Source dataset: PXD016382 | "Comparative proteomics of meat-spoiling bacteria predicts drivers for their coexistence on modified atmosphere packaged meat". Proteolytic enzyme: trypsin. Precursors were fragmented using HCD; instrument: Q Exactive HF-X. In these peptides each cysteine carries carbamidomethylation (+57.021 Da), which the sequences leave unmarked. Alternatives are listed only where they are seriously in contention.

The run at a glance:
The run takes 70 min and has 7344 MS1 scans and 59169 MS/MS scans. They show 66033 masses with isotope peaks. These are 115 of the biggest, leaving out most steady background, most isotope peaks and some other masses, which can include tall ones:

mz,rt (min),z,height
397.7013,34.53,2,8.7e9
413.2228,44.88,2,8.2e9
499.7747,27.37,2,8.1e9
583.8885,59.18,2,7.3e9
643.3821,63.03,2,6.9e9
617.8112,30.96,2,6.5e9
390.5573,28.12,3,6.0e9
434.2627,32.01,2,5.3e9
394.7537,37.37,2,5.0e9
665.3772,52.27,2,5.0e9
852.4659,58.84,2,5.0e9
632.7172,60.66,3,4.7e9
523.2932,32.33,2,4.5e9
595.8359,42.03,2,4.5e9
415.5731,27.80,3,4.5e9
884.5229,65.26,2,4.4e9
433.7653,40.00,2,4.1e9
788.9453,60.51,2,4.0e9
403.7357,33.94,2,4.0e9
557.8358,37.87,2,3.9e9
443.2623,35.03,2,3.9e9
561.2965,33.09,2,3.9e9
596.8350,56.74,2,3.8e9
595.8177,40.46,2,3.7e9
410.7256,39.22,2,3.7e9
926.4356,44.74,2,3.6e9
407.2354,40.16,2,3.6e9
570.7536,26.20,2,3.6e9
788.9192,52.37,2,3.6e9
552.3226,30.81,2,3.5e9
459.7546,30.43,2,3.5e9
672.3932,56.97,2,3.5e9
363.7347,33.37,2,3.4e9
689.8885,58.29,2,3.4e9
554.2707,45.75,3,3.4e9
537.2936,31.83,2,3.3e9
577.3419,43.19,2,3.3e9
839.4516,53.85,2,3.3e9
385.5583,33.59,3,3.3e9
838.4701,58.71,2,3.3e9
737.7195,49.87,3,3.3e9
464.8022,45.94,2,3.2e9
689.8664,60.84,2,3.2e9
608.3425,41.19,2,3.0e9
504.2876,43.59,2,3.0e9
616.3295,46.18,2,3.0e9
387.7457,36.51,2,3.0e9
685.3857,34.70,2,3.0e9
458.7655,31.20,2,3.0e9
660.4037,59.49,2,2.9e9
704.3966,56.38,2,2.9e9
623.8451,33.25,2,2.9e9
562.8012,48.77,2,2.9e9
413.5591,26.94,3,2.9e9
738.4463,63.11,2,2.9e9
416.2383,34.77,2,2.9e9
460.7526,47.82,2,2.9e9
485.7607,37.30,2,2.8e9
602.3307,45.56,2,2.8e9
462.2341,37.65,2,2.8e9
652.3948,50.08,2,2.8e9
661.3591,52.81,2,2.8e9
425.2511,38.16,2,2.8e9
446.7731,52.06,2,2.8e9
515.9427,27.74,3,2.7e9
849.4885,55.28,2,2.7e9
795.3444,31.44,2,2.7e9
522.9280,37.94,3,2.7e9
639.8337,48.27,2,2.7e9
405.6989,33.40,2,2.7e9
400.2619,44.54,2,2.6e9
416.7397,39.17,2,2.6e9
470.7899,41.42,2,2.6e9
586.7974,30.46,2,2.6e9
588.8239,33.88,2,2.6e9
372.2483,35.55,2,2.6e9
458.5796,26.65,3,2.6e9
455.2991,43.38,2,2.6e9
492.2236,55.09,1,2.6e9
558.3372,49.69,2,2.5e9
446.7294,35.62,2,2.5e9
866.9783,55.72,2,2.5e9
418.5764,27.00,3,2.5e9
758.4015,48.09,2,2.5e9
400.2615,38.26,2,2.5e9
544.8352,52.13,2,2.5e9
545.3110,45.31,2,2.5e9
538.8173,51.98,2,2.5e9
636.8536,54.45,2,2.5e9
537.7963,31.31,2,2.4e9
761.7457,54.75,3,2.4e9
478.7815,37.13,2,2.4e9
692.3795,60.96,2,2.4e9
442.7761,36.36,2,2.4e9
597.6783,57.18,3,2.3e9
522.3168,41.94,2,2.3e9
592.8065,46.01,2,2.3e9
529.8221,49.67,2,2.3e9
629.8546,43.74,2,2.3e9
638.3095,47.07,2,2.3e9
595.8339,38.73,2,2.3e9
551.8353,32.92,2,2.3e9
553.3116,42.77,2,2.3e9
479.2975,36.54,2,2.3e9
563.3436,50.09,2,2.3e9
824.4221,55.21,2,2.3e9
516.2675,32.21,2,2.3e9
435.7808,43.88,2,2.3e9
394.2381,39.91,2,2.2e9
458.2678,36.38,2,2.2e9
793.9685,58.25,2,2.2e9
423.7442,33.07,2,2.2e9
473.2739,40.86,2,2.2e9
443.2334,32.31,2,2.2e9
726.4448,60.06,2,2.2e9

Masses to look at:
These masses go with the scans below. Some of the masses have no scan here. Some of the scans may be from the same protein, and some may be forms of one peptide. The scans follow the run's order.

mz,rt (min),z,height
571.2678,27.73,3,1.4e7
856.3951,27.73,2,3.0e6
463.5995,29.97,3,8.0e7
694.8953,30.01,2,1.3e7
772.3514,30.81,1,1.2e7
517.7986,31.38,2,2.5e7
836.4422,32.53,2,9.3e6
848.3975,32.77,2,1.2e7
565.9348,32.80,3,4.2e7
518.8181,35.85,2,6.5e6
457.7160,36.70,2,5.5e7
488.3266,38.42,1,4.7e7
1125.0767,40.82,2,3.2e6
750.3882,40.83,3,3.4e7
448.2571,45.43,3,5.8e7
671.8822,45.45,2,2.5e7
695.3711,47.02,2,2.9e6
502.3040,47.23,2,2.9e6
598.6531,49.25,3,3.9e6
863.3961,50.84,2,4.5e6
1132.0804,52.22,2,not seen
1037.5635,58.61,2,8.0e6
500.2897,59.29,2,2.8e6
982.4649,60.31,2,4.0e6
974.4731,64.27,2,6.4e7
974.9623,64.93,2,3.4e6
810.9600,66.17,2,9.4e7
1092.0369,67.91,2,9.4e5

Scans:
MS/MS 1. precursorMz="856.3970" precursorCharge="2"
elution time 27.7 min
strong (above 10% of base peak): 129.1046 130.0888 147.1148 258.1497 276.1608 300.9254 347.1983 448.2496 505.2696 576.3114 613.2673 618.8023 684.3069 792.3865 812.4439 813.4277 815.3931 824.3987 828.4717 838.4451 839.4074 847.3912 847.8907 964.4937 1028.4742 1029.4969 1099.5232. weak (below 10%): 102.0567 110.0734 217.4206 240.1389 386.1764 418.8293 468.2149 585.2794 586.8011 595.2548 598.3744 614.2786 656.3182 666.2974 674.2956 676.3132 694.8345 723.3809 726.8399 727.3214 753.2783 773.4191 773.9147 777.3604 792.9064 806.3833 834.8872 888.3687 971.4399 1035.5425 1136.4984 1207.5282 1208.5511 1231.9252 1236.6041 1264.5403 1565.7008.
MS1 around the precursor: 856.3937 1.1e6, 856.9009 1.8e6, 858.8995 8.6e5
Peak identities: 147.1148 -> y1 +K, 276.1608 -> y2 +E, 347.1983 -> y3 +A, 448.2496 -> y4 +T, 505.2696 -> y5 +G, 576.3114 -> y6 +A, 723.3809 -> y7 +F, 1028.4742 -> y10 +GM[Oxidation]T, 1099.5232 -> y11 +A, 1236.6041 -> y12 +H, 618.8023 -> y12^2, 676.3132 -> y13^2 +D, 726.8399 -> y14^2 +T, 777.3604 -> y15^2 +T, 613.2673 -> b6, 684.3069 -> b7 +A, 888.3687 -> b9 +GM[Oxidation], 1136.4984 -> b11 +TF, 1207.5282 -> b12 +A, 1264.5403 -> b13 +G, 1565.7008 -> b16 +TAE, 129.1046 -> y1-H2O, 130.0888 -> y1-NH3, 258.1497 -> y2-H2O, 964.4937 -> y10-CH4SO, 586.8011 -> y12-CH4SO^2, 694.8345 -> y14-CH4SO^2, 595.2548 -> b6-H2O, 666.2974 -> b7-H2O, 674.2956 -> b14-H2O^2, 824.3987 -> precursor-CH4SO^2, 847.3912 -> precursor-H2O^2, 847.8907 -> precursor-NH3^2, 102.0567 -> imm E, 110.0734 -> imm H
Proposed peptide: TGTTDHAGM[Oxidation]TFAGTAEK
Chance of being right: 99%
Protein: serine-type D-Ala-D-Ala carboxypeptidase (CNY62_05985, A0A1D2M098)

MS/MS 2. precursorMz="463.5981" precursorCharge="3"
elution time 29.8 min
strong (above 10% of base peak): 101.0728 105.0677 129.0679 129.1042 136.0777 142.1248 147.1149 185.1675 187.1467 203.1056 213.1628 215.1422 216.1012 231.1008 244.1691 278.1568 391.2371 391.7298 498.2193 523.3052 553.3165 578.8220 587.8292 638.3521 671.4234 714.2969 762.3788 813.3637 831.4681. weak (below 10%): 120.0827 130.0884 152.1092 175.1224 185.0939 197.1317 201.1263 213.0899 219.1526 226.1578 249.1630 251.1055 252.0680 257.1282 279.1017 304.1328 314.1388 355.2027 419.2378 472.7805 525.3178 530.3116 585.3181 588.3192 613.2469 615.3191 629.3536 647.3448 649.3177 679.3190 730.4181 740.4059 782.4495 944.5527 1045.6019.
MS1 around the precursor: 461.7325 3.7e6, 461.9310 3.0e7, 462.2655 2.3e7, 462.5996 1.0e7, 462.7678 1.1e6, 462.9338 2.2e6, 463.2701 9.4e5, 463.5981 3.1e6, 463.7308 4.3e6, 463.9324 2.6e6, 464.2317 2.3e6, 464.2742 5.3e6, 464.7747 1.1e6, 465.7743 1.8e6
Peak identities: 147.1149 -> y1 +K, 244.1691 -> y2 +P, 730.4181 -> y6, 831.4681 -> y7 +T, 944.5527 -> y8 +L, 472.7805 -> y8^2, 1045.6019 -> y9 +T, 523.3052 -> y9^2, 587.8292 -> y10^2 +E, 638.3521 -> y11^2 +T, 215.1422 -> b2 +LT, 129.1042 -> y1-H2O, 130.0884 -> y1-NH3, 226.1578 -> y2-H2O, 355.2027 -> y3-H2O, 578.8220 -> y10-H2O^2, 197.1317 -> b2-H2O, 187.1467 -> a2, 101.0728 -> imm Q
Proposed peptide: LTETLTTQKEPK
Chance of being right: 99%
Protein: serine-type D-Ala-D-Ala carboxypeptidase (CNY62_05985, A0A1D2M098)
Likely co-fragmented peptide: IVTDCYR/2 at m/z 463.73, with 175.1224 -> y1, 213.1628 -> b2, 498.2193 -> y3, 613.2469 -> y4, 714.2969 -> y5, 813.3637 -> y6

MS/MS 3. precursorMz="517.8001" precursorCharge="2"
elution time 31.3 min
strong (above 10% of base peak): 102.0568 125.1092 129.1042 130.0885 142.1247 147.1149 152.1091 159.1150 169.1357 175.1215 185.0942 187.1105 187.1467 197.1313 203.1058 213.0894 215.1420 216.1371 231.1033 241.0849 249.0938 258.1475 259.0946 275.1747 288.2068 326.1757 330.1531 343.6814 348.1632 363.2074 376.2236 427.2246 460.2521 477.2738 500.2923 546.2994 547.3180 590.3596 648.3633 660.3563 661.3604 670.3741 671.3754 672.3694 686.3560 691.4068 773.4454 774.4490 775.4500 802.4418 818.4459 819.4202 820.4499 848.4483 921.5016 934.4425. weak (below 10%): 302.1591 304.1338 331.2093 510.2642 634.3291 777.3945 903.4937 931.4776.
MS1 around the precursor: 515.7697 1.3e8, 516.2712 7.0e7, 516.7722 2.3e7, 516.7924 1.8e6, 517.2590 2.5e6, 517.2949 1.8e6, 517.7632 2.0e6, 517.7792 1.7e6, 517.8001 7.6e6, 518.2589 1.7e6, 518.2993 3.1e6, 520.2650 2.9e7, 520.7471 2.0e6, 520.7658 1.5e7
Relative to scan 2, this peptide measures about 354.19 Da lighter. Recurring here: scan 2's b2 and y1. Moved by the same mass: scan 2's y6 to 376.2236 (y3 here), y7 to 477.2738 (y4 here), y8 to 590.3596 (y5 here), y9 to 691.4068 (y6 here).
Peak identities: 147.1149 -> y1 +K, 275.1747 -> y2 +Q, 376.2236 -> y3 +T, 477.2738 -> y4 +T, 590.3596 -> y5 +L, 691.4068 -> y6 +T, 820.4499 -> y7 +E, 921.5016 -> y8 +T, 215.1420 -> b2 +LT, 129.1042 -> y1-H2O, 130.0885 -> y1-NH3, 258.1475 -> y2-NH3, 802.4418 -> y7-H2O, 903.4937 -> y8-H2O, 197.1313 -> b2-H2O, 326.1757 -> b3-H2O, 427.2246 -> b4-H2O, 187.1467 -> a2, 102.0568 -> imm E
Proposed peptide: LTETLTTQK
Chance of being right: 99%
Protein: serine-type D-Ala-D-Ala carboxypeptidase (CNY62_05985, A0A1D2M098)

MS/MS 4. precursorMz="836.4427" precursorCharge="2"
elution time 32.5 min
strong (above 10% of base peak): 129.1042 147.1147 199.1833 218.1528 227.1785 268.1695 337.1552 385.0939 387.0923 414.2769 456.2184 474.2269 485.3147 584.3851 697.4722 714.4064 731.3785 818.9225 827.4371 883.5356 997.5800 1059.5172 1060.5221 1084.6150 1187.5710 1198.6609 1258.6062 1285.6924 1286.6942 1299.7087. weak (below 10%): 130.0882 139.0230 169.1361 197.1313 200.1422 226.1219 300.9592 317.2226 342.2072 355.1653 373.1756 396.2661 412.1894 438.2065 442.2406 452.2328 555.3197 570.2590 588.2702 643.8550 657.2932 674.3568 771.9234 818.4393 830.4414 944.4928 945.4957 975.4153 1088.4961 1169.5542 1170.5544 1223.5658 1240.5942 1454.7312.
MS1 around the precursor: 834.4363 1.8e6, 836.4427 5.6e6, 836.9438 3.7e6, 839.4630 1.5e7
Peak identities: 147.1147 -> y1 +K, 218.1528 -> y2 +A, 317.2226 -> y3 +V, 414.2769 -> y4 +P, 485.3147 -> y5 +A, 584.3851 -> y6 +V, 697.4722 -> y7 +I, 883.5356 -> y9 +GE, 997.5800 -> y10 +N, 1084.6150 -> y11 +S, 1198.6609 -> y12 +N, 1299.7087 -> y13 +T, 714.4064 -> y14^2 +K, 771.9234 -> y15^2 +D, 373.1756 -> b3 +EDK, 474.2269 -> b4 +T, 588.2702 -> b5 +N, 975.4153 -> b9, 1088.4961 -> b10 +I, 1187.5710 -> b11 +V, 1258.6062 -> b12 +A, 1454.7312 -> b14 +PV, 129.1042 -> y1-H2O, 130.0882 -> y1-NH3, 200.1422 -> y2-H2O, 396.2661 -> y4-H2O, 355.1653 -> b3-H2O, 456.2184 -> b4-H2O, 570.2590 -> b5-H2O, 657.2932 -> b6-H2O, 1169.5542 -> b11-H2O, 1240.5942 -> b12-H2O, 827.4371 -> precursor-H2O^2, 169.1361 -> internal-PV-CO, 197.1313 -> internal-PV, 268.1695 -> internal-VAP, 342.2072 -> internal-EIV, 1170.5544 -> b11-H2O M+1
Proposed peptide: EDKTNSNGEIVAPVAK
Chance of being right: 50%
Alternative assignments: EDKTNSNGELVAPVAK - 50%
The sequence fits with Ile and with Leu.
Protein: serine-type D-Ala-D-Ala carboxypeptidase (CNY62_05985, A0A1D2M098)

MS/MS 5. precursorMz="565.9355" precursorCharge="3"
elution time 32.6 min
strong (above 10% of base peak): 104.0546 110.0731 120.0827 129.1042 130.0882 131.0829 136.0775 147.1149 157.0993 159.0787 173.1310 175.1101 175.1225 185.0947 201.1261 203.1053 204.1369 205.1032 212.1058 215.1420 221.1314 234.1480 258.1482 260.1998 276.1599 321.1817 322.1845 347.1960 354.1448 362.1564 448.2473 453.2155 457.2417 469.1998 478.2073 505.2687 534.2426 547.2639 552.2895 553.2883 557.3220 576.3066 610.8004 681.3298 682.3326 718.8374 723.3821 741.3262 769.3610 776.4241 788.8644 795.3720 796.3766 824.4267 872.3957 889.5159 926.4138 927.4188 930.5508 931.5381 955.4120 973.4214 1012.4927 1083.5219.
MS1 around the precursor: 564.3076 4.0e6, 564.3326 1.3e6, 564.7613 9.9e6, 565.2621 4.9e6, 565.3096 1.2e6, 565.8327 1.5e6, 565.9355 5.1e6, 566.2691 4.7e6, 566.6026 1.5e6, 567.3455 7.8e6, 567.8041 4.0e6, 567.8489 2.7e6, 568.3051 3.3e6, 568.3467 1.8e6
Compared with scan 1, this peptide measures about 15.99 Da lighter. Shared peaks include scan 1's y1, y2, y3, y4, y5, y6 and y7. Moved by the same mass, divided by the ion's charge: scan 1's y10 to 1012.4927, y11 to 1083.5219, y12^2 to 610.8004, y14^2 to 718.8374, y15^2 to 769.3610.
Peak identities: 147.1149 -> y1 +K, 276.1599 -> y2 +E, 347.1960 -> y3 +A, 448.2473 -> y4 +T, 505.2687 -> y5 +G, 576.3066 -> y6 +A, 723.3821 -> y7 +F, 824.4267 -> y8 +T, 1012.4927 -> y10 +GM, 1083.5219 -> y11 +A, 610.8004 -> y12^2 +H, 718.8374 -> y14^2 +TD, 769.3610 -> y15^2 +T, 159.0787 -> b2 +TG, 741.3262 -> b8, 973.4214 -> b10 +MT, 129.1042 -> y1-H2O, 130.0882 -> y1-NH3, 258.1482 -> y2-H2O, 788.8644 -> y16-H2O^2, 955.4120 -> b10-H2O, 478.2073 -> b10-H2O^2, 131.0829 -> a2, 354.1448 -> internal-TDH, 104.0546 -> imm M, 110.0731 -> imm H, 120.0827 -> imm F
Proposed peptide: TGTTDHAGMTFAGTAEK
Chance of being right: 99%
Protein: serine-type D-Ala-D-Ala carboxypeptidase (CNY62_05985, A0A1D2M098)
Likely co-fragmented peptide: TTMNEVYDR/2 at m/z 564.76, with 175.1225 -> y1, 203.1053 -> b2, 453.2155 -> y3, 552.2895 -> y4, 681.3298 -> y5, 795.3720 -> y6, 926.4138 -> y7

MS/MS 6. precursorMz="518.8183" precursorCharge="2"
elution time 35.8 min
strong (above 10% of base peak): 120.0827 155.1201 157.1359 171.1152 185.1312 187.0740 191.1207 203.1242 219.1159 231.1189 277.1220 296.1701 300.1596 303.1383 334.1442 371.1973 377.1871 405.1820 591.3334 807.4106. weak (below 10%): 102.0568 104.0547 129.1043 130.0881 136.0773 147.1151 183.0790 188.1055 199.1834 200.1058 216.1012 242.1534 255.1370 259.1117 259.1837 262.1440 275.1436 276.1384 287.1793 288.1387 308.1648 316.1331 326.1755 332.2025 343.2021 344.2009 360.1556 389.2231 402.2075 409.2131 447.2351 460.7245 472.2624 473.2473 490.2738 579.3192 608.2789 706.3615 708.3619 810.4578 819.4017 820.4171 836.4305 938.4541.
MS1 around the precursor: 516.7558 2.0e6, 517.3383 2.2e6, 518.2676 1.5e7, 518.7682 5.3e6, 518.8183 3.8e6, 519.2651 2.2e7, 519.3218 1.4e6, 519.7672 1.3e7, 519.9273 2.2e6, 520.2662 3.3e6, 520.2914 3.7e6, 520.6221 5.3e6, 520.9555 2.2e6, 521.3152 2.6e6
Peak identities: none
Proposed peptide: not identified

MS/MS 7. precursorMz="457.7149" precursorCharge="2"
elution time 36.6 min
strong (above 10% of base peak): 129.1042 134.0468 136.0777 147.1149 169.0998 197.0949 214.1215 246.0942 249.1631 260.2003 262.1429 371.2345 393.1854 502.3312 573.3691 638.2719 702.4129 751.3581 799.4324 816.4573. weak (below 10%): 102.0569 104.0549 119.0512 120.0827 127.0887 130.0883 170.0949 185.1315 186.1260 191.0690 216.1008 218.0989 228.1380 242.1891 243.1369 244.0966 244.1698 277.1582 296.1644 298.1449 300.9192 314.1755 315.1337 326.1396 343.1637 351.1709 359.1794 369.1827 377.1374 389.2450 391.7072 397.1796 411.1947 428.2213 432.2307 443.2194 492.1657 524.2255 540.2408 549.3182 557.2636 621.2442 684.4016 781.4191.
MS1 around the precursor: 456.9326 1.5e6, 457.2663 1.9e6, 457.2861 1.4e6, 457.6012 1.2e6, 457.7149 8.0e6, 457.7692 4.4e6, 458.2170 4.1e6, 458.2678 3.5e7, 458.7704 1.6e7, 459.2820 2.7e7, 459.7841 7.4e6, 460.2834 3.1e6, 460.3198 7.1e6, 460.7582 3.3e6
Peak identities: 147.1149 -> y1 +K, 262.1429 -> y2 +D, 393.1854 -> y3 +M, 524.2255 -> y4 +M, 638.2719 -> y5 +N, 751.3581 -> y6 +I, 277.1582 -> b2 +YI, 129.1042 -> y1-H2O, 130.0883 -> y1-NH3, 621.2442 -> y5-NH3, 249.1631 -> a2, 218.0989 -> internal-NM-CO, 228.1380 -> internal-IN, 246.0942 -> internal-NM, 359.1794 -> internal-INM, 377.1374 -> internal-NMM, 492.1657 -> internal-NMMD, 104.0549 -> imm M, 136.0777 -> imm Y
Proposed peptide: YINMMDK
Chance of being right: 99%
Protein: serine-type D-Ala-D-Ala carboxypeptidase (CNY62_05985, A0A1D2M098)
Likely co-fragmented peptide: VNEALEIK/2 at m/z 458.27, with 214.1215 -> b2, 260.2003 -> y2, 343.1637 -> b3, 389.2450 -> y3, 502.3312 -> y4, 573.3691 -> y5, 702.4129 -> y6, 816.4573 -> y7

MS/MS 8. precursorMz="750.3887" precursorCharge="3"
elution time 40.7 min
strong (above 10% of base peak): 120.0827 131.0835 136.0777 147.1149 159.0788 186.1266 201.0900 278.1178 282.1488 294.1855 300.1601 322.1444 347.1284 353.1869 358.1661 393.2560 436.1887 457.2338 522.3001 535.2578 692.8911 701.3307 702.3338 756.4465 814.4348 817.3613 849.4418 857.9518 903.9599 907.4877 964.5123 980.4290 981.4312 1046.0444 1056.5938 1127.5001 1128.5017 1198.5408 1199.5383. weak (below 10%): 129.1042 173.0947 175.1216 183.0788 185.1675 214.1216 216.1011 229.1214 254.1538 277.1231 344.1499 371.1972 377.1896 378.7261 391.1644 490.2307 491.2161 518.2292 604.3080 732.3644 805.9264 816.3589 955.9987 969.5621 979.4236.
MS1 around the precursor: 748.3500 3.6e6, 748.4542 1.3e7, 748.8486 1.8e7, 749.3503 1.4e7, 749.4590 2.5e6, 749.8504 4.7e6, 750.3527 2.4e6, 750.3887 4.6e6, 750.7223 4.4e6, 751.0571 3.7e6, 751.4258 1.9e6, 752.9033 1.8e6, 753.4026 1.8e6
Peak identities: 147.1149 -> y1 +K, 756.4465 -> y6, 378.7261 -> y6^2, 969.5621 -> y8 +NV, 1056.5938 -> y9 +S, 692.8911 -> y12^2 +NTL, 814.4348 -> y14^2 +QD, 857.9518 -> y15^2 +S, 907.4877 -> y16^2 +V, 964.5123 -> y17^2 +N, 1046.0444 -> y18^2 +Y, 159.0788 -> b2 +SA, 322.1444 -> b3 +Y, 436.1887 -> b4 +N, 535.2578 -> b5 +V, 979.4236 -> b9, 129.1042 -> y1-H2O, 805.9264 -> y14-NH3^2, 849.4418 -> y15-NH3^2, 955.9987 -> y17-NH3^2, 518.2292 -> b5-NH3, 131.0835 -> a2, 186.1266 -> internal-NV-CO, 214.1216 -> internal-NV, 216.1011 -> internal-SQ, 278.1178 -> internal-YN, 377.1896 -> internal-YNV, 136.0777 -> imm Y
Proposed peptide: SAYNVSQDNTLSNVPLRQDK
Chance of being right: 99%
Protein: serine-type D-Ala-D-Ala carboxypeptidase (CNY62_05985, A0A1D2M098)
Likely co-fragmented peptide: EAVAFYDGPNEER/2 at m/z 748.85, with 175.1216 -> y1, 201.0900 -> b2, 300.1601 -> b3, 371.1972 -> b4, 701.3307 -> y6, 816.3589 -> y7

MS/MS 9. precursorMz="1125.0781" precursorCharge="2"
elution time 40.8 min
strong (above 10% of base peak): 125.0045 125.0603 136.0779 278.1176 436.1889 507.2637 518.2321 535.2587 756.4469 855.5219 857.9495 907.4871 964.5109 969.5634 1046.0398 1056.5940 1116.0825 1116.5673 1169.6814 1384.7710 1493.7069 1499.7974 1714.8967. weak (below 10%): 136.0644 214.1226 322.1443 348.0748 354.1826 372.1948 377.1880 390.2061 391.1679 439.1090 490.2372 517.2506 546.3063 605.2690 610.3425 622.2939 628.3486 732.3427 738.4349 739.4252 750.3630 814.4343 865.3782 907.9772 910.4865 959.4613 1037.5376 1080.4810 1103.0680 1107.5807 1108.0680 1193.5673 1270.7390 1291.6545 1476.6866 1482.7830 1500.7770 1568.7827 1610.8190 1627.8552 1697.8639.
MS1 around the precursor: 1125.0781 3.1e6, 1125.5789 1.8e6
The same neutral mass as scan 8, at another charge and at about the same time. Recurring here: that scan's y6, y8, y9, y14^2, y15^2, y16^2, y17^2 and y18^2.
Peak identities: 390.2061 -> y3 +QDK, 546.3063 -> y4 +R, 756.4469 -> y6 +PL, 855.5219 -> y7 +V, 969.5634 -> y8 +N, 1056.5940 -> y9 +S, 1169.6814 -> y10 +L, 1270.7390 -> y11 +T, 1384.7710 -> y12 +N, 1499.7974 -> y13 +D, 1627.8552 -> y14 +Q, 814.4343 -> y14^2, 1714.8967 -> y15 +S, 857.9495 -> y15^2, 907.4871 -> y16^2 +V, 964.5109 -> y17^2 +N, 1046.0398 -> y18^2 +Y, 322.1443 -> b3 +SAY, 436.1889 -> b4 +N, 535.2587 -> b5 +V, 622.2939 -> b6 +S, 865.3782 -> b8 +QD, 1080.4810 -> b10 +NT, 1193.5673 -> b11 +L, 1493.7069 -> b14 +SNV, 372.1948 -> y3-H2O, 738.4349 -> y6-H2O, 739.4252 -> y6-NH3, 1482.7830 -> y13-NH3, 1697.8639 -> y15-NH3, 1037.5376 -> y18-NH3^2, 517.2506 -> b5-H2O, 518.2321 -> b5-NH3, 605.2690 -> b6-NH3, 732.3427 -> b7-H2O, 1476.6866 -> b14-NH3, 507.2637 -> a5, 1116.0825 -> precursor-H2O^2, 1116.5673 -> precursor-NH3^2, 214.1226 -> internal-NV, 278.1176 -> internal-YN, 377.1880 -> internal-YNV, 610.3425 -> internal-PLRQD, 136.0779 -> imm Y
Proposed peptide: SAYNVSQDNTLSNVPLRQDK
Chance of being right: 99%
Protein: serine-type D-Ala-D-Ala carboxypeptidase (CNY62_05985, A0A1D2M098)

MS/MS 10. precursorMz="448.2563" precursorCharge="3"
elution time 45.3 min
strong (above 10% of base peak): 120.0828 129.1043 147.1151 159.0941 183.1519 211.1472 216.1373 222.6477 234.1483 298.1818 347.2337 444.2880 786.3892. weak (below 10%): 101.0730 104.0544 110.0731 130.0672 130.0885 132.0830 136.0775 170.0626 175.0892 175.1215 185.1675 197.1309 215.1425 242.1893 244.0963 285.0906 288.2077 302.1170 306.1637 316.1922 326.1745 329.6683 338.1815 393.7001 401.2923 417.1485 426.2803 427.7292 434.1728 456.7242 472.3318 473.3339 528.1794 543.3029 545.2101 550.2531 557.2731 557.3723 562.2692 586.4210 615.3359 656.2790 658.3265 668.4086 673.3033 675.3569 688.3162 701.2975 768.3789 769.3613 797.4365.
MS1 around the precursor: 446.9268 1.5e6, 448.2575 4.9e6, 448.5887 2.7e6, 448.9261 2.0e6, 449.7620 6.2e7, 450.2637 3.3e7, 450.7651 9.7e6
Peak identities: 147.1151 -> y1 +K, 234.1483 -> y2 +S, 347.2337 -> y3 +I, 444.2880 -> y4 +P, 222.6477 -> y4^2, 557.3723 -> y5 +L, 615.3359 -> y10^2, 242.1893 -> b2 +IK, 543.3029 -> b4 +WD, 658.3265 -> b5 +D, 329.6683 -> b5^2, 786.3892 -> b6 +Q, 393.7001 -> b6^2, 129.1043 -> y1-H2O, 130.0885 -> y1-NH3, 216.1373 -> y2-H2O, 426.2803 -> y4-H2O, 668.4086 -> y6-NH3, 768.3789 -> b6-H2O, 769.3613 -> b6-NH3, 183.1519 -> internal-LP-CO, 211.1472 -> internal-LP, 244.0963 -> internal-DQ, 298.1818 -> internal-PIS, 302.1170 -> internal-WD, 417.1485 -> internal-WDD, 545.2101 -> internal-WDDQ, 101.0730 -> imm Q, 159.0941 -> imm W
Proposed peptide: IKWDDQLPISK
Chance of being right: 99%
Protein: serine-type D-Ala-D-Ala carboxypeptidase (CNY62_05985, A0A1D2M098)

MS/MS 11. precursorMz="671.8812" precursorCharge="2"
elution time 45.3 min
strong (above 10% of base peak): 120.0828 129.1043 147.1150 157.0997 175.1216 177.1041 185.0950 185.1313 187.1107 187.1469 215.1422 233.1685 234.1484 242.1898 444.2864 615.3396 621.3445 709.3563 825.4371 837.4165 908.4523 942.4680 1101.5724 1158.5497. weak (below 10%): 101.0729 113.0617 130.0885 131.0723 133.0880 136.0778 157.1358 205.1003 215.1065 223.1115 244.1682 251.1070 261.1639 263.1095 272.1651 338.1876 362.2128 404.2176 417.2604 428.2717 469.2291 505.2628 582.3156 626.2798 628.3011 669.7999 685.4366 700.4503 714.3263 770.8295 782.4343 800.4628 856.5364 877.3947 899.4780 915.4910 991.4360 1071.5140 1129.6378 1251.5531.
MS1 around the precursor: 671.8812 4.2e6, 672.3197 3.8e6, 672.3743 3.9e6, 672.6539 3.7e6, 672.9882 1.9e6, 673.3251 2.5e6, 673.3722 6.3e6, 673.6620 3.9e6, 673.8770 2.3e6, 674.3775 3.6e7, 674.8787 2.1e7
The same neutral mass as scan 10, in a different charge state and at about the same time. Recurring here: that scan's b2, y1, y2, y4 and y10^2.
Peak identities: 147.1150 -> y1 +K, 234.1484 -> y2 +S, 444.2864 -> y4 +PI, 685.4366 -> y6 +QL, 800.4628 -> y7 +D, 915.4910 -> y8 +D, 1101.5724 -> y9 +W, 615.3396 -> y10^2 +K, 242.1898 -> b2 +IK, 428.2717 -> b3 +W, 899.4780 -> b7, 129.1043 -> y1-H2O, 130.0885 -> y1-NH3, 101.0729 -> imm Q
Proposed peptide: IKWDDQLPISK
Chance of being right: 99%
Protein: serine-type D-Ala-D-Ala carboxypeptidase (CNY62_05985, A0A1D2M098)
Likely co-fragmented peptide: SPSECSILMYR/2 at m/z 671.82, with 175.1216 -> y1, 185.0950 -> b2, 338.1876 -> y2, 469.2291 -> y3, 582.3156 -> y4, 782.4343 -> y6, 942.4680 -> y7, 1071.5140 -> y8, 1158.5497 -> y9

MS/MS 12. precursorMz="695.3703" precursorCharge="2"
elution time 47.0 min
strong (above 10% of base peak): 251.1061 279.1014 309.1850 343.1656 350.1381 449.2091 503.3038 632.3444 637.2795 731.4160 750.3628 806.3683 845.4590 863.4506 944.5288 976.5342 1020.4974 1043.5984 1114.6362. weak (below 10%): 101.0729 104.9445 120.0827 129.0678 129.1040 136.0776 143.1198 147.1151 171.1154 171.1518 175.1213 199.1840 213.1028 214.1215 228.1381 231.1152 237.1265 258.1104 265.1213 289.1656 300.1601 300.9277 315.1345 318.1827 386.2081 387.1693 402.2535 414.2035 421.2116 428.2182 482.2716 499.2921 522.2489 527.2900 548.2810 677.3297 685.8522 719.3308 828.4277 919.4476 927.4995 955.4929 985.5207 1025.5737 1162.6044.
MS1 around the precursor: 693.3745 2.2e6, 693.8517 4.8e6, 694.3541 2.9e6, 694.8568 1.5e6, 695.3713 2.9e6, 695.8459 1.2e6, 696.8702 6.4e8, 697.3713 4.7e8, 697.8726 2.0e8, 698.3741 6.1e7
Peak identities: none
Proposed peptide: not identified

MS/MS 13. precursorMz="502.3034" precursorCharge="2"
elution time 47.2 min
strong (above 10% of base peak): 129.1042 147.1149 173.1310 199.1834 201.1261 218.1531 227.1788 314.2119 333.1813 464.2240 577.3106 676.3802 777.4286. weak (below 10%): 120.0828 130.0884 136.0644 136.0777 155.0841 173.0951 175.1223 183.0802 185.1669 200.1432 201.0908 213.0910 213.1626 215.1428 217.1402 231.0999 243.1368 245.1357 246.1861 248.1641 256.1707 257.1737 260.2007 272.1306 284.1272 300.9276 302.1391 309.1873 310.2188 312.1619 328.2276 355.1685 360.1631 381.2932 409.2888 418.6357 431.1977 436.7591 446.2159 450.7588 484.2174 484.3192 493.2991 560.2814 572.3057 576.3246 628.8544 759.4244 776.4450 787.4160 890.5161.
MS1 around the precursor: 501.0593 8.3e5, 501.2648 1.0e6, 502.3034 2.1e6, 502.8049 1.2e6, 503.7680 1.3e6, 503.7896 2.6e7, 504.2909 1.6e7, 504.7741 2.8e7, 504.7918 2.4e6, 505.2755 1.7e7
Peak identities: 147.1149 -> y1 +K, 218.1531 -> y2 +A, 333.1813 -> y3 +N[Deamidated], 464.2240 -> y4 +M, 577.3106 -> y5 +I, 676.3802 -> y6 +V, 777.4286 -> y7 +T, 890.5161 -> y8 +I, 227.1788 -> b2 +LI, 328.2276 -> b3 +T, 129.1042 -> y1-H2O, 130.0884 -> y1-NH3, 200.1432 -> y2-H2O, 201.1261 -> y2-NH3, 446.2159 -> y4-H2O, 560.2814 -> y5-NH3, 759.4244 -> y7-H2O, 436.7591 -> y8-H2O^2, 310.2188 -> b3-H2O, 409.2888 -> b4-H2O, 199.1834 -> a2, 493.2991 -> precursor-H2O^2, 185.1669 -> internal-VI-CO, 213.1626 -> internal-VI, 215.1428 -> internal-IT, 217.1402 -> internal-IM-CO, 245.1357 -> internal-IM, 314.2119 -> internal-ITV, 360.1631 -> internal-IMN[Deamidated]
Proposed peptide: LITVIMN[Deamidated]AK
Chance of being right: 99%
Protein: serine-type D-Ala-D-Ala carboxypeptidase (CNY62_05985, A0A1D2M098)

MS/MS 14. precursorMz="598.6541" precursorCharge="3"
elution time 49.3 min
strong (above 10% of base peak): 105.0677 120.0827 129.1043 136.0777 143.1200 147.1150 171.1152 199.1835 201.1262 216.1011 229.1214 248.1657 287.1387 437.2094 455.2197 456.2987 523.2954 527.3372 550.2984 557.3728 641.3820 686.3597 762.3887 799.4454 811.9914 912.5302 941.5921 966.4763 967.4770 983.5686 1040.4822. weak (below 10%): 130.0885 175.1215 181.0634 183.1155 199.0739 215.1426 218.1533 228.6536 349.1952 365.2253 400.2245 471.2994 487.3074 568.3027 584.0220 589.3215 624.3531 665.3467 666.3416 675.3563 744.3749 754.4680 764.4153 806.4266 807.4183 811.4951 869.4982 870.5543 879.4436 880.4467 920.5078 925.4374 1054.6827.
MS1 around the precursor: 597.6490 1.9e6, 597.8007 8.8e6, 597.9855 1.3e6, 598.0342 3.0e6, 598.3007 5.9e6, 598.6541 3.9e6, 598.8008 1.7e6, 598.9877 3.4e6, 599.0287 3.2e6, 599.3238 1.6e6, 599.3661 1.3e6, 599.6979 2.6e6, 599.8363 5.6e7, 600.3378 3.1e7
Peak identities: none
Proposed peptide: not identified

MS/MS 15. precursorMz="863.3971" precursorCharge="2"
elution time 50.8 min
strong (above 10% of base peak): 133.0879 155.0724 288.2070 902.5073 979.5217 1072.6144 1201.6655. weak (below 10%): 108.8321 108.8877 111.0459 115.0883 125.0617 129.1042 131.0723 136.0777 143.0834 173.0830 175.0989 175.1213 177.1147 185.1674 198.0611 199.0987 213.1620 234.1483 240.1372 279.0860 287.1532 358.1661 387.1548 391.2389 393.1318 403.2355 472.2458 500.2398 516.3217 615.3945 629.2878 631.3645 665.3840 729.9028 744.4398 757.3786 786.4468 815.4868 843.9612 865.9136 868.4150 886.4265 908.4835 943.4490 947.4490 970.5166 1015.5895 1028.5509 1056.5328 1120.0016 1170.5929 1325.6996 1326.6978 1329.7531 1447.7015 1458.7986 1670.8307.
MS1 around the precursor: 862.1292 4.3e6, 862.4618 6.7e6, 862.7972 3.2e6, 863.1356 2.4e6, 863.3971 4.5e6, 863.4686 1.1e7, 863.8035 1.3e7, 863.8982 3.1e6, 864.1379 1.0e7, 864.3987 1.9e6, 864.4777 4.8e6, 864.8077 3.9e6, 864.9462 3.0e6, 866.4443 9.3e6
Peak identities: 234.1483 -> y2 +SK, 1170.5929 -> y10, 1447.7015 -> y12 +NY, 279.0860 -> b2 +M[Oxidation]M, 393.1318 -> b3 +N, 129.1042 -> y1-H2O, 136.0777 -> imm Y
Proposed peptide: M[Oxidation]MNYGFNNYDLISK
Chance of being right: 55%
Alternative assignments: MM[Oxidation]NYGFNNYDLISK - 35%
Same sequence; the site is what is uncertain.
Protein: serine-type D-Ala-D-Ala carboxypeptidase (CNY62_05985, A0A1D2M098)

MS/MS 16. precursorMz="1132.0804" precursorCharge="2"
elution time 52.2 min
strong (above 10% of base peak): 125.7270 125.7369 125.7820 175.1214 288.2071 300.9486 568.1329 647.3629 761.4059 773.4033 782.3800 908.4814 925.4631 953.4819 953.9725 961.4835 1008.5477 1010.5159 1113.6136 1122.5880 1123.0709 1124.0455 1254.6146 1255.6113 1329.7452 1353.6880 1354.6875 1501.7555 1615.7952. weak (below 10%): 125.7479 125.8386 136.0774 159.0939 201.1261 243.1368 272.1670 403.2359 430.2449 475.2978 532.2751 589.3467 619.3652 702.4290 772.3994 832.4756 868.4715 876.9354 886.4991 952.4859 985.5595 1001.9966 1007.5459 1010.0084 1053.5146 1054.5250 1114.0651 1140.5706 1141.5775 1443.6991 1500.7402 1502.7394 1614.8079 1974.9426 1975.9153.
Peak identities: 175.1214 -> y1 +R, 288.2071 -> y2 +I, 403.2359 -> y3 +D, 532.2751 -> y4 +E, 782.3800 -> y6 +SY, 952.4859 -> y8 +GL, 1140.5706 -> y10 +ST, 1615.7952 -> y14, 953.9725 -> y17^2 +GPH, 1010.5159 -> y18^2 +L, 243.1368 -> b2 +LE, 647.3629 -> b6, 761.4059 -> b7 +N, 908.4814 -> b8 +F, 1007.5459 -> b9 +V, 1974.9426 -> b18, 1001.9966 -> y18-NH3^2, 619.3652 -> a6, 272.1670 -> internal-TGL, 136.0774 -> imm Y, 953.4819 -> y8 M+1, 1008.5477 -> b9 M+1, 1141.5775 -> y10 M+1
Proposed peptide: LELGPHNFVN[Deamidated]STGLSYEDIR picked at isotope +1
Chance of being right: 90%
Protein: serine-type D-Ala-D-Ala carboxypeptidase (CNY62_05985, A0A1D2M098)

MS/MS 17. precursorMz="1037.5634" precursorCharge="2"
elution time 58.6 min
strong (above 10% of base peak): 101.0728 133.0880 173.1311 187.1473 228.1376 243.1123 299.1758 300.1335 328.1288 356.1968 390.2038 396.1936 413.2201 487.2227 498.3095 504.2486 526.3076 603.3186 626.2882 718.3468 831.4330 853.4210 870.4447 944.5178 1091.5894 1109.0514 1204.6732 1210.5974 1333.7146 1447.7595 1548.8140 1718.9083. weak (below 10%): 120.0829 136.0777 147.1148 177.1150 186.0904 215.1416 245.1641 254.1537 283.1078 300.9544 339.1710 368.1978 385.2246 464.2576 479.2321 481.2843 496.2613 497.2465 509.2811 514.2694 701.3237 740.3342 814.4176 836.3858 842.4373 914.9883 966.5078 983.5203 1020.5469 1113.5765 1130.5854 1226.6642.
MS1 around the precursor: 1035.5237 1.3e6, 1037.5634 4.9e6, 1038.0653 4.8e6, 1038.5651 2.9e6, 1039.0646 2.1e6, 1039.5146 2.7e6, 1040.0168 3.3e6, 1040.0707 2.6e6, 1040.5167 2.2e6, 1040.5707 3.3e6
Peak identities: 147.1148 -> y1 +K, 390.2038 -> y3 +NE, 504.2486 -> y4 +N, 603.3186 -> y5 +V, 718.3468 -> y6 +D, 831.4330 -> y7 +I, 944.5178 -> y8 +L, 1091.5894 -> y9 +F, 1204.6732 -> y10 +L, 1333.7146 -> y11 +E, 1447.7595 -> y12 +N, 1548.8140 -> y13 +T, 1718.9083 -> y15 +GI, 228.1376 -> b2 +IN, 356.1968 -> b3 +Q, 413.2201 -> b4 +G, 526.3076 -> b5 +I, 870.4447 -> b8 +TNE, 983.5203 -> b9 +L, 487.2227 -> y4-NH3, 701.3237 -> y6-NH3, 914.9883 -> y16-H2O^2, 339.1710 -> b3-NH3, 396.1936 -> b4-NH3, 509.2811 -> b5-NH3, 853.4210 -> b8-NH3, 966.5078 -> b9-NH3, 1113.5765 -> b10-NH3, 1226.6642 -> b11-NH3, 385.2246 -> a4, 498.3095 -> a5, 186.0904 -> internal-QG, 187.1473 -> internal-IT-CO, 215.1416 -> internal-IT, 243.1123 -> internal-NQ, 299.1758 -> internal-QGI, 300.1335 -> internal-NQG, 101.0728 -> imm Q, 120.0829 -> imm F
Proposed peptide: INQGITNELFLIDVNNEK
Chance of being right: 99%
Protein: L-lactate dehydrogenase (lctE, A0A1D2KFU4)

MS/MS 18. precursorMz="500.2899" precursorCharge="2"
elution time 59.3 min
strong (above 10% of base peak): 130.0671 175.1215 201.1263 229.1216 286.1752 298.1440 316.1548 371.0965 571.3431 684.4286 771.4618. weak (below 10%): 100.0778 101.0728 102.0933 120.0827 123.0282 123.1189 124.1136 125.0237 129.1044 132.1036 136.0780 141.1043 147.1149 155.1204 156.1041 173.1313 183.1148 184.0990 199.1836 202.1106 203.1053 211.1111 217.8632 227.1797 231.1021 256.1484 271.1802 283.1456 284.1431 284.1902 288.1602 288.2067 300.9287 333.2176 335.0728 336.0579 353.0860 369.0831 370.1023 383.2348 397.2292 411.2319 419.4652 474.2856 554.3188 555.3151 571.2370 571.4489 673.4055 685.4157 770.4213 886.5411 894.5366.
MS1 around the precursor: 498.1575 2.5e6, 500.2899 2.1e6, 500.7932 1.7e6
Peak identities: 175.1215 -> y1 +R, 288.2067 -> y2 +I, 474.2856 -> y3 +W, 571.3431 -> y4 +P, 286.1752 -> y4^2, 684.4286 -> y5 +I, 771.4618 -> y6 +S, 229.1216 -> b2 +DL, 316.1548 -> b3 +S, 271.1802 -> y2-NH3, 554.3188 -> y4-NH3, 211.1111 -> b2-H2O, 298.1440 -> b3-H2O, 411.2319 -> b4-H2O, 201.1263 -> a2, 288.1602 -> a3, 256.1484 -> internal-PW-CO, 284.1431 -> internal-PW, 397.2292 -> internal-IPW
Proposed peptide: DLSIPWIR
Chance of being right: 99%
Protein: Myo-inositol transporter (iolT, A0A2X0S6G9)

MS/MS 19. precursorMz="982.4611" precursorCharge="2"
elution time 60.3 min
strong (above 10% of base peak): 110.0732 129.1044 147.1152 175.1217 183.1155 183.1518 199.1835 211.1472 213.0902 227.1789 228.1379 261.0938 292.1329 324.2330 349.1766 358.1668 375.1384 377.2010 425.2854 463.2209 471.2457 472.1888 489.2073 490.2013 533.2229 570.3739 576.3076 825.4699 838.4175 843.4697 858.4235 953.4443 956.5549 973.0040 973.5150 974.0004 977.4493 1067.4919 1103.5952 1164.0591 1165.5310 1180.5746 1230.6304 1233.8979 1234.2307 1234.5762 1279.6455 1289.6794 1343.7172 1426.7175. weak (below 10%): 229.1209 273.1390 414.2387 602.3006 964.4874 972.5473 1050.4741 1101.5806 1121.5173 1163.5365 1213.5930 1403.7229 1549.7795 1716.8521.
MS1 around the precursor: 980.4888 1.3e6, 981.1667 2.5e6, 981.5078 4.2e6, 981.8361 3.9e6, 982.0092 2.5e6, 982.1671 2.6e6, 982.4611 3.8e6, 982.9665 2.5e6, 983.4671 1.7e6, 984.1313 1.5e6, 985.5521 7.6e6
Peak identities: 147.1152 -> y1 +K, 349.1766 -> y3 +SD, 463.2209 -> y4 +N, 576.3076 -> y5 +I, 843.4697 -> y8 +PGL, 956.5549 -> y9 +L, 1103.5952 -> y10 +M[Oxidation], 1289.6794 -> y11 +W, 1403.7229 -> y12 +N, 261.0938 -> b2 +ME, 375.1384 -> b3 +N, 129.1044 -> y1-H2O
Proposed peptide: MENWNWM[Oxidation]LPGLINSDK
Chance of being right: 90%
Protein: serine-type D-Ala-D-Ala carboxypeptidase (CNY62_05985, A0A1D2M098)

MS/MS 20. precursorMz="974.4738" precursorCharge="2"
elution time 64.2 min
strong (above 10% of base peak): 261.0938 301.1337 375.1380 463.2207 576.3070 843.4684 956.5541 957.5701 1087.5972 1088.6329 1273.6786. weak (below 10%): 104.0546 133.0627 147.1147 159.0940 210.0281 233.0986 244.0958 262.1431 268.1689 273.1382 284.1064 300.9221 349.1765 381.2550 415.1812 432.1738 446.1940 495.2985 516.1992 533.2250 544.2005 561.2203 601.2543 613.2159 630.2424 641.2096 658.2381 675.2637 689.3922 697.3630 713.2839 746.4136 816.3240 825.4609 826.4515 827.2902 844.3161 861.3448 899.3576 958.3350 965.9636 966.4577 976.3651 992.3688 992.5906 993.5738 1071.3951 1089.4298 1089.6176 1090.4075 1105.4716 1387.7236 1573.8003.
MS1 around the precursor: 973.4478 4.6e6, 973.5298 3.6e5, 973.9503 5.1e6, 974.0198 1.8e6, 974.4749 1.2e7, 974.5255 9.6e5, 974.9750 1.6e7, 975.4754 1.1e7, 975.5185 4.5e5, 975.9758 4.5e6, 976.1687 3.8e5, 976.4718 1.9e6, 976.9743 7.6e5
Compared with scan 19, the neutral mass is about 15.97 Da lighter. Shared peaks include that scan's b2, b3, y1, y3, y4, y5, y8 and y9. Moved by the same mass: scan 19's y10 to 1087.5972, y11 to 1273.6786, y12 to 1387.7236.
Peak identities: 147.1147 -> y1 +K, 262.1431 -> y2 +D, 349.1765 -> y3 +S, 463.2207 -> y4 +N, 576.3070 -> y5 +I, 689.3922 -> y6 +L, 746.4136 -> y7 +G, 843.4684 -> y8 +P, 956.5541 -> y9 +L, 1087.5972 -> y10 +M, 1273.6786 -> y11 +W, 1387.7236 -> y12 +N, 1573.8003 -> y13 +W, 261.0938 -> b2 +ME, 375.1380 -> b3 +N, 561.2203 -> b4 +W, 675.2637 -> b5 +N, 861.3448 -> b6 +W, 1105.4716 -> b8 +ML, 446.1940 -> y4-NH3, 825.4609 -> y8-H2O, 658.2381 -> b5-NH3, 844.3161 -> b6-NH3, 233.0986 -> a2, 533.2250 -> a4, 965.9636 -> precursor-NH3^2, 244.0958 -> internal-EN, 268.1689 -> internal-LPG, 273.1382 -> internal-NW-CO, 301.1337 -> internal-NW, 381.2550 -> internal-LPGL, 415.1812 -> internal-NWN, 432.1738 -> internal-NWM, 495.2985 -> internal-PGLIN, 104.0546 -> imm M, 159.0940 -> imm W, 966.4577 -> precursor-NH3^2 M+1
Proposed peptide: MENWNWMLPGLINSDK
Chance of being right: 99%
Protein: serine-type D-Ala-D-Ala carboxypeptidase (CNY62_05985, A0A1D2M098)

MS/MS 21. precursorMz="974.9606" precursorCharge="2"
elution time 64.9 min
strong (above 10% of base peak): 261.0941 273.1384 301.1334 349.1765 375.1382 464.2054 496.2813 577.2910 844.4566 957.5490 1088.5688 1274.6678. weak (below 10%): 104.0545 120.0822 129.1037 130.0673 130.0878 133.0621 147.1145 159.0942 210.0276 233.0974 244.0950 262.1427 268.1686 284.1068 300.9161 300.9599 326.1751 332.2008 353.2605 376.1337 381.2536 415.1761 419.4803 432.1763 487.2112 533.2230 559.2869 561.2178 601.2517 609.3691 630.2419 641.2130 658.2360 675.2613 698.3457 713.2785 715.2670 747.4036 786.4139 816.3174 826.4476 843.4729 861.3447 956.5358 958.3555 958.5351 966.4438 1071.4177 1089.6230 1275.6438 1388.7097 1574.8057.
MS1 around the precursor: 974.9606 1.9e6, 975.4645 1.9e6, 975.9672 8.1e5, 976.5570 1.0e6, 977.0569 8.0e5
Relative to scan 20, the neutral mass is about 0.97 Da heavier. The peaks in common include that scan's b2, b3, b4, b5, b6, y1, y2 and y3. Moved by the same mass: that scan's y4 to 464.2054, y5 to 577.2910, y7 to 747.4036, y8 to 844.4566, y9 to 957.5490.
Peak identities: 147.1145 -> y1 +K, 262.1427 -> y2 +D, 349.1765 -> y3 +S, 464.2054 -> y4 +N[Deamidated], 577.2910 -> y5 +I, 747.4036 -> y7 +GL, 844.4566 -> y8 +P, 957.5490 -> y9 +L, 1088.5688 -> y10 +M, 1274.6678 -> y11 +W, 1388.7097 -> y12 +N, 1574.8057 -> y13 +W, 261.0941 -> b2 +ME, 375.1382 -> b3 +N, 561.2178 -> b4 +W, 675.2613 -> b5 +N, 861.3447 -> b6 +W, 129.1037 -> y1-H2O, 130.0878 -> y1-NH3, 559.2869 -> y5-H2O, 826.4476 -> y8-H2O, 658.2360 -> b5-NH3, 233.0974 -> a2, 533.2230 -> a4, 966.4438 -> precursor-NH3^2, 244.0950 -> internal-EN, 268.1686 -> internal-LPG, 273.1384 -> internal-NW-CO, 301.1334 -> internal-NW, 381.2536 -> internal-LPGL, 415.1761 -> internal-NWN, 432.1763 -> internal-NWM, 496.2813 -> internal-PGLIN[Deamidated], 104.0545 -> imm M, 159.0942 -> imm W
Proposed peptide: MENWNWMLPGLIN[Deamidated]SDK
Chance of being right: 99%
Protein: serine-type D-Ala-D-Ala carboxypeptidase (CNY62_05985, A0A1D2M098)

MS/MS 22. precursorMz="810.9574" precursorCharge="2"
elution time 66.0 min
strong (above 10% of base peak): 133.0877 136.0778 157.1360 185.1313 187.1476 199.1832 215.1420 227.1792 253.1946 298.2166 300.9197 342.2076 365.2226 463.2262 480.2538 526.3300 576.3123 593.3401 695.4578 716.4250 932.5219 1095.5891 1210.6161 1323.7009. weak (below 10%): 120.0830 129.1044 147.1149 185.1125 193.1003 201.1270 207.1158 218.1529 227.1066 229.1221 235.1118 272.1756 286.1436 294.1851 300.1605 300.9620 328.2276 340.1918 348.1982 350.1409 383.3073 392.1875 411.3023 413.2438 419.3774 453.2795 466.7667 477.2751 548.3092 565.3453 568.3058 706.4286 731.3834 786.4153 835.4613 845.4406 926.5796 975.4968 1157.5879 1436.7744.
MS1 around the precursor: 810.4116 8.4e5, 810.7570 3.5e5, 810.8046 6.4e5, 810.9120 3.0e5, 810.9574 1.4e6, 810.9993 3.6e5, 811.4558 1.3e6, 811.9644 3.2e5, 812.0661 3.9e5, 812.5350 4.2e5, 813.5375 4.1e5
Peak identities: 147.1149 -> y1 +K, 218.1529 -> y2 +A, 365.2226 -> y3 +F, 480.2538 -> y4 +D, 593.3401 -> y5 +L, 706.4286 -> y6 +I, 835.4613 -> y7 +E, 932.5219 -> y8 +P, 466.7667 -> y8^2, 1095.5891 -> y9 +Y, 1210.6161 -> y10 +D, 1323.7009 -> y11 +L, 1436.7744 -> y12 +I, 185.1313 -> b2 +AL, 298.2166 -> b3 +I, 411.3023 -> b4 +L, 526.3300 -> b5 +D, 129.1044 -> y1-H2O, 201.1270 -> y2-NH3, 348.1982 -> y3-NH3, 463.2262 -> y4-NH3, 576.3123 -> y5-NH3, 157.1360 -> a2, 383.3073 -> a4, 199.1832 -> internal-LI-CO, 227.1066 -> internal-PE, 227.1792 -> internal-LI, 229.1221 -> internal-LD, 340.1918 -> internal-PEI, 342.2076 -> internal-ILD, 392.1875 -> internal-LDY, 453.2795 -> internal-PEIL, 568.3058 -> internal-PEILD, 120.0830 -> imm F, 136.0778 -> imm Y
Proposed peptide: ALILDYPEILDFAK
Chance of being right: 99%
Protein: serine-type D-Ala-D-Ala carboxypeptidase (CNY62_05985, A0A1D2M098)

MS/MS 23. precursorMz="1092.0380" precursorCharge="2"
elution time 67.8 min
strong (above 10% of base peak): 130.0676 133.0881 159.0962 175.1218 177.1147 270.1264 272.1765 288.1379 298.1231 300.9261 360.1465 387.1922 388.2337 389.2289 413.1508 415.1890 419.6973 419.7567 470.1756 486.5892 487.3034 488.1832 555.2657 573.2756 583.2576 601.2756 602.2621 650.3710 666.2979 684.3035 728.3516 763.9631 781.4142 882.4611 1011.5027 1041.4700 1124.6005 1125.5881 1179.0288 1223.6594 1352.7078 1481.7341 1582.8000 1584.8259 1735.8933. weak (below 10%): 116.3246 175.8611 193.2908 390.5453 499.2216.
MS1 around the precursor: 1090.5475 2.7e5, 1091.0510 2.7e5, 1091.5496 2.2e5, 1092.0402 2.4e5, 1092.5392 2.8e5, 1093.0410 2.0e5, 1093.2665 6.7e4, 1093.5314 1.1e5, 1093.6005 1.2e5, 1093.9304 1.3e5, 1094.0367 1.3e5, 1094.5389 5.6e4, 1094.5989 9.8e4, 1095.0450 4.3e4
Peak identities: 175.1218 -> y1 +R, 388.2337 -> y3 +NV, 487.3034 -> y4 +V, 650.3710 -> y5 +Y, 781.4142 -> y6 +M, 882.4611 -> y7 +T, 1011.5027 -> y8 +E, 1124.6005 -> y9 +L, 1223.6594 -> y10 +V, 1352.7078 -> y11 +E, 1481.7341 -> y12 +E, 1582.8000 -> y13 +T, 488.1832 -> b4, 601.2756 -> b5 +I, 1735.8933 -> y15-NH3, 298.1231 -> b2-H2O, 413.1508 -> b3-H2O, 470.1756 -> b4-H2O, 583.2576 -> b5-H2O, 684.3035 -> b6-H2O, 1041.4700 -> b9-H2O, 288.1379 -> a2, 573.2756 -> a5, 360.1465 -> internal-TEE, 387.1922 -> internal-DGIT, 159.0962 -> imm W
Proposed peptide: EWDGITEEVLETMYVNVR
Chance of being right: 99%
Protein: L-lactate dehydrogenase (lctE, A0A1D2KFU4)

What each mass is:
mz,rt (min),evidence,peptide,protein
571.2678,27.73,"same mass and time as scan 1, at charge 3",TGTTDHAGM[Oxidation]TFAGTAEK,serine-type D-Ala-D-Ala carboxypeptidase (A0A1D2M098)
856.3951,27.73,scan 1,TGTTDHAGM[Oxidation]TFAGTAEK,serine-type D-Ala-D-Ala carboxypeptidase (A0A1D2M098)
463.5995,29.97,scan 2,LTETLTTQKEPK,serine-type D-Ala-D-Ala carboxypeptidase (A0A1D2M098)
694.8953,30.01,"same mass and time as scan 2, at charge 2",LTETLTTQKEPK,serine-type D-Ala-D-Ala carboxypeptidase (A0A1D2M098)
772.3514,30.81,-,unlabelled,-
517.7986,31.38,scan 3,LTETLTTQK,serine-type D-Ala-D-Ala carboxypeptidase (A0A1D2M098)
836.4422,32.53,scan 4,EDKTNSNGEIVAPVAK (I or L uncertain),serine-type D-Ala-D-Ala carboxypeptidase (A0A1D2M098)
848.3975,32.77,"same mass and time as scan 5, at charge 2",TGTTDHAGMTFAGTAEK,serine-type D-Ala-D-Ala carboxypeptidase (A0A1D2M098)
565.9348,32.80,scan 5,TGTTDHAGMTFAGTAEK,serine-type D-Ala-D-Ala carboxypeptidase (A0A1D2M098)
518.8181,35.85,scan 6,unlabelled,-
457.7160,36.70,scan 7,YINMMDK,serine-type D-Ala-D-Ala carboxypeptidase (A0A1D2M098)
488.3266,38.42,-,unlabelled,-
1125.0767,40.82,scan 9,SAYNVSQDNTLSNVPLRQDK,serine-type D-Ala-D-Ala carboxypeptidase (A0A1D2M098)
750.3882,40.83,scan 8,SAYNVSQDNTLSNVPLRQDK,serine-type D-Ala-D-Ala carboxypeptidase (A0A1D2M098)
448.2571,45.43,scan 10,IKWDDQLPISK,serine-type D-Ala-D-Ala carboxypeptidase (A0A1D2M098)
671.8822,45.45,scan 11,IKWDDQLPISK,serine-type D-Ala-D-Ala carboxypeptidase (A0A1D2M098)
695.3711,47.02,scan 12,unlabelled,-
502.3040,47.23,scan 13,LITVIMN[Deamidated]AK,serine-type D-Ala-D-Ala carboxypeptidase (A0A1D2M098)
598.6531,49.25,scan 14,unlabelled,-
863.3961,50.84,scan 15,M[Oxidation]MNYGFNNYDLISK (site uncertain),serine-type D-Ala-D-Ala carboxypeptidase (A0A1D2M098)
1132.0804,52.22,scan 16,LELGPHNFVN[Deamidated]STGLSYEDIR picked at isotope +1,serine-type D-Ala-D-Ala carboxypeptidase (A0A1D2M098)
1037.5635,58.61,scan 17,INQGITNELFLIDVNNEK,lctE
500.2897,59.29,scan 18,DLSIPWIR,iolT
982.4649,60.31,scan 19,MENWNWM[Oxidation]LPGLINSDK,serine-type D-Ala-D-Ala carboxypeptidase (A0A1D2M098)
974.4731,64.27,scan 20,MENWNWMLPGLINSDK,serine-type D-Ala-D-Ala carboxypeptidase (A0A1D2M098)
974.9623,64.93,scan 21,MENWNWMLPGLIN[Deamidated]SDK,serine-type D-Ala-D-Ala carboxypeptidase (A0A1D2M098)
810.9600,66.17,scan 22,ALILDYPEILDFAK,serine-type D-Ala-D-Ala carboxypeptidase (A0A1D2M098)
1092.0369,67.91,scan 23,EWDGITEEVLETMYVNVR,lctE

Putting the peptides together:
- Scans 1, 2, 3, 4, 5, 7, 8, 9, 10, 11, 13, 15, 16, 19, 20, 21 and 22: 12 peptides of serine-type D-Ala-D-Ala carboxypeptidase (CNY62_05985, A0A1D2M098). These scans cover residues 84-114, 149-155, 160-179, 203-216, 232-247, 256-272, 277-285, 305-318, 334-345 and 364-379 of its 448 residues.
- Scans 17 and 23: 2 peptides of L-lactate dehydrogenase (lctE, A0A1D2KFU4). These scans cover residues 25-42 and 198-215 of its 310 residues.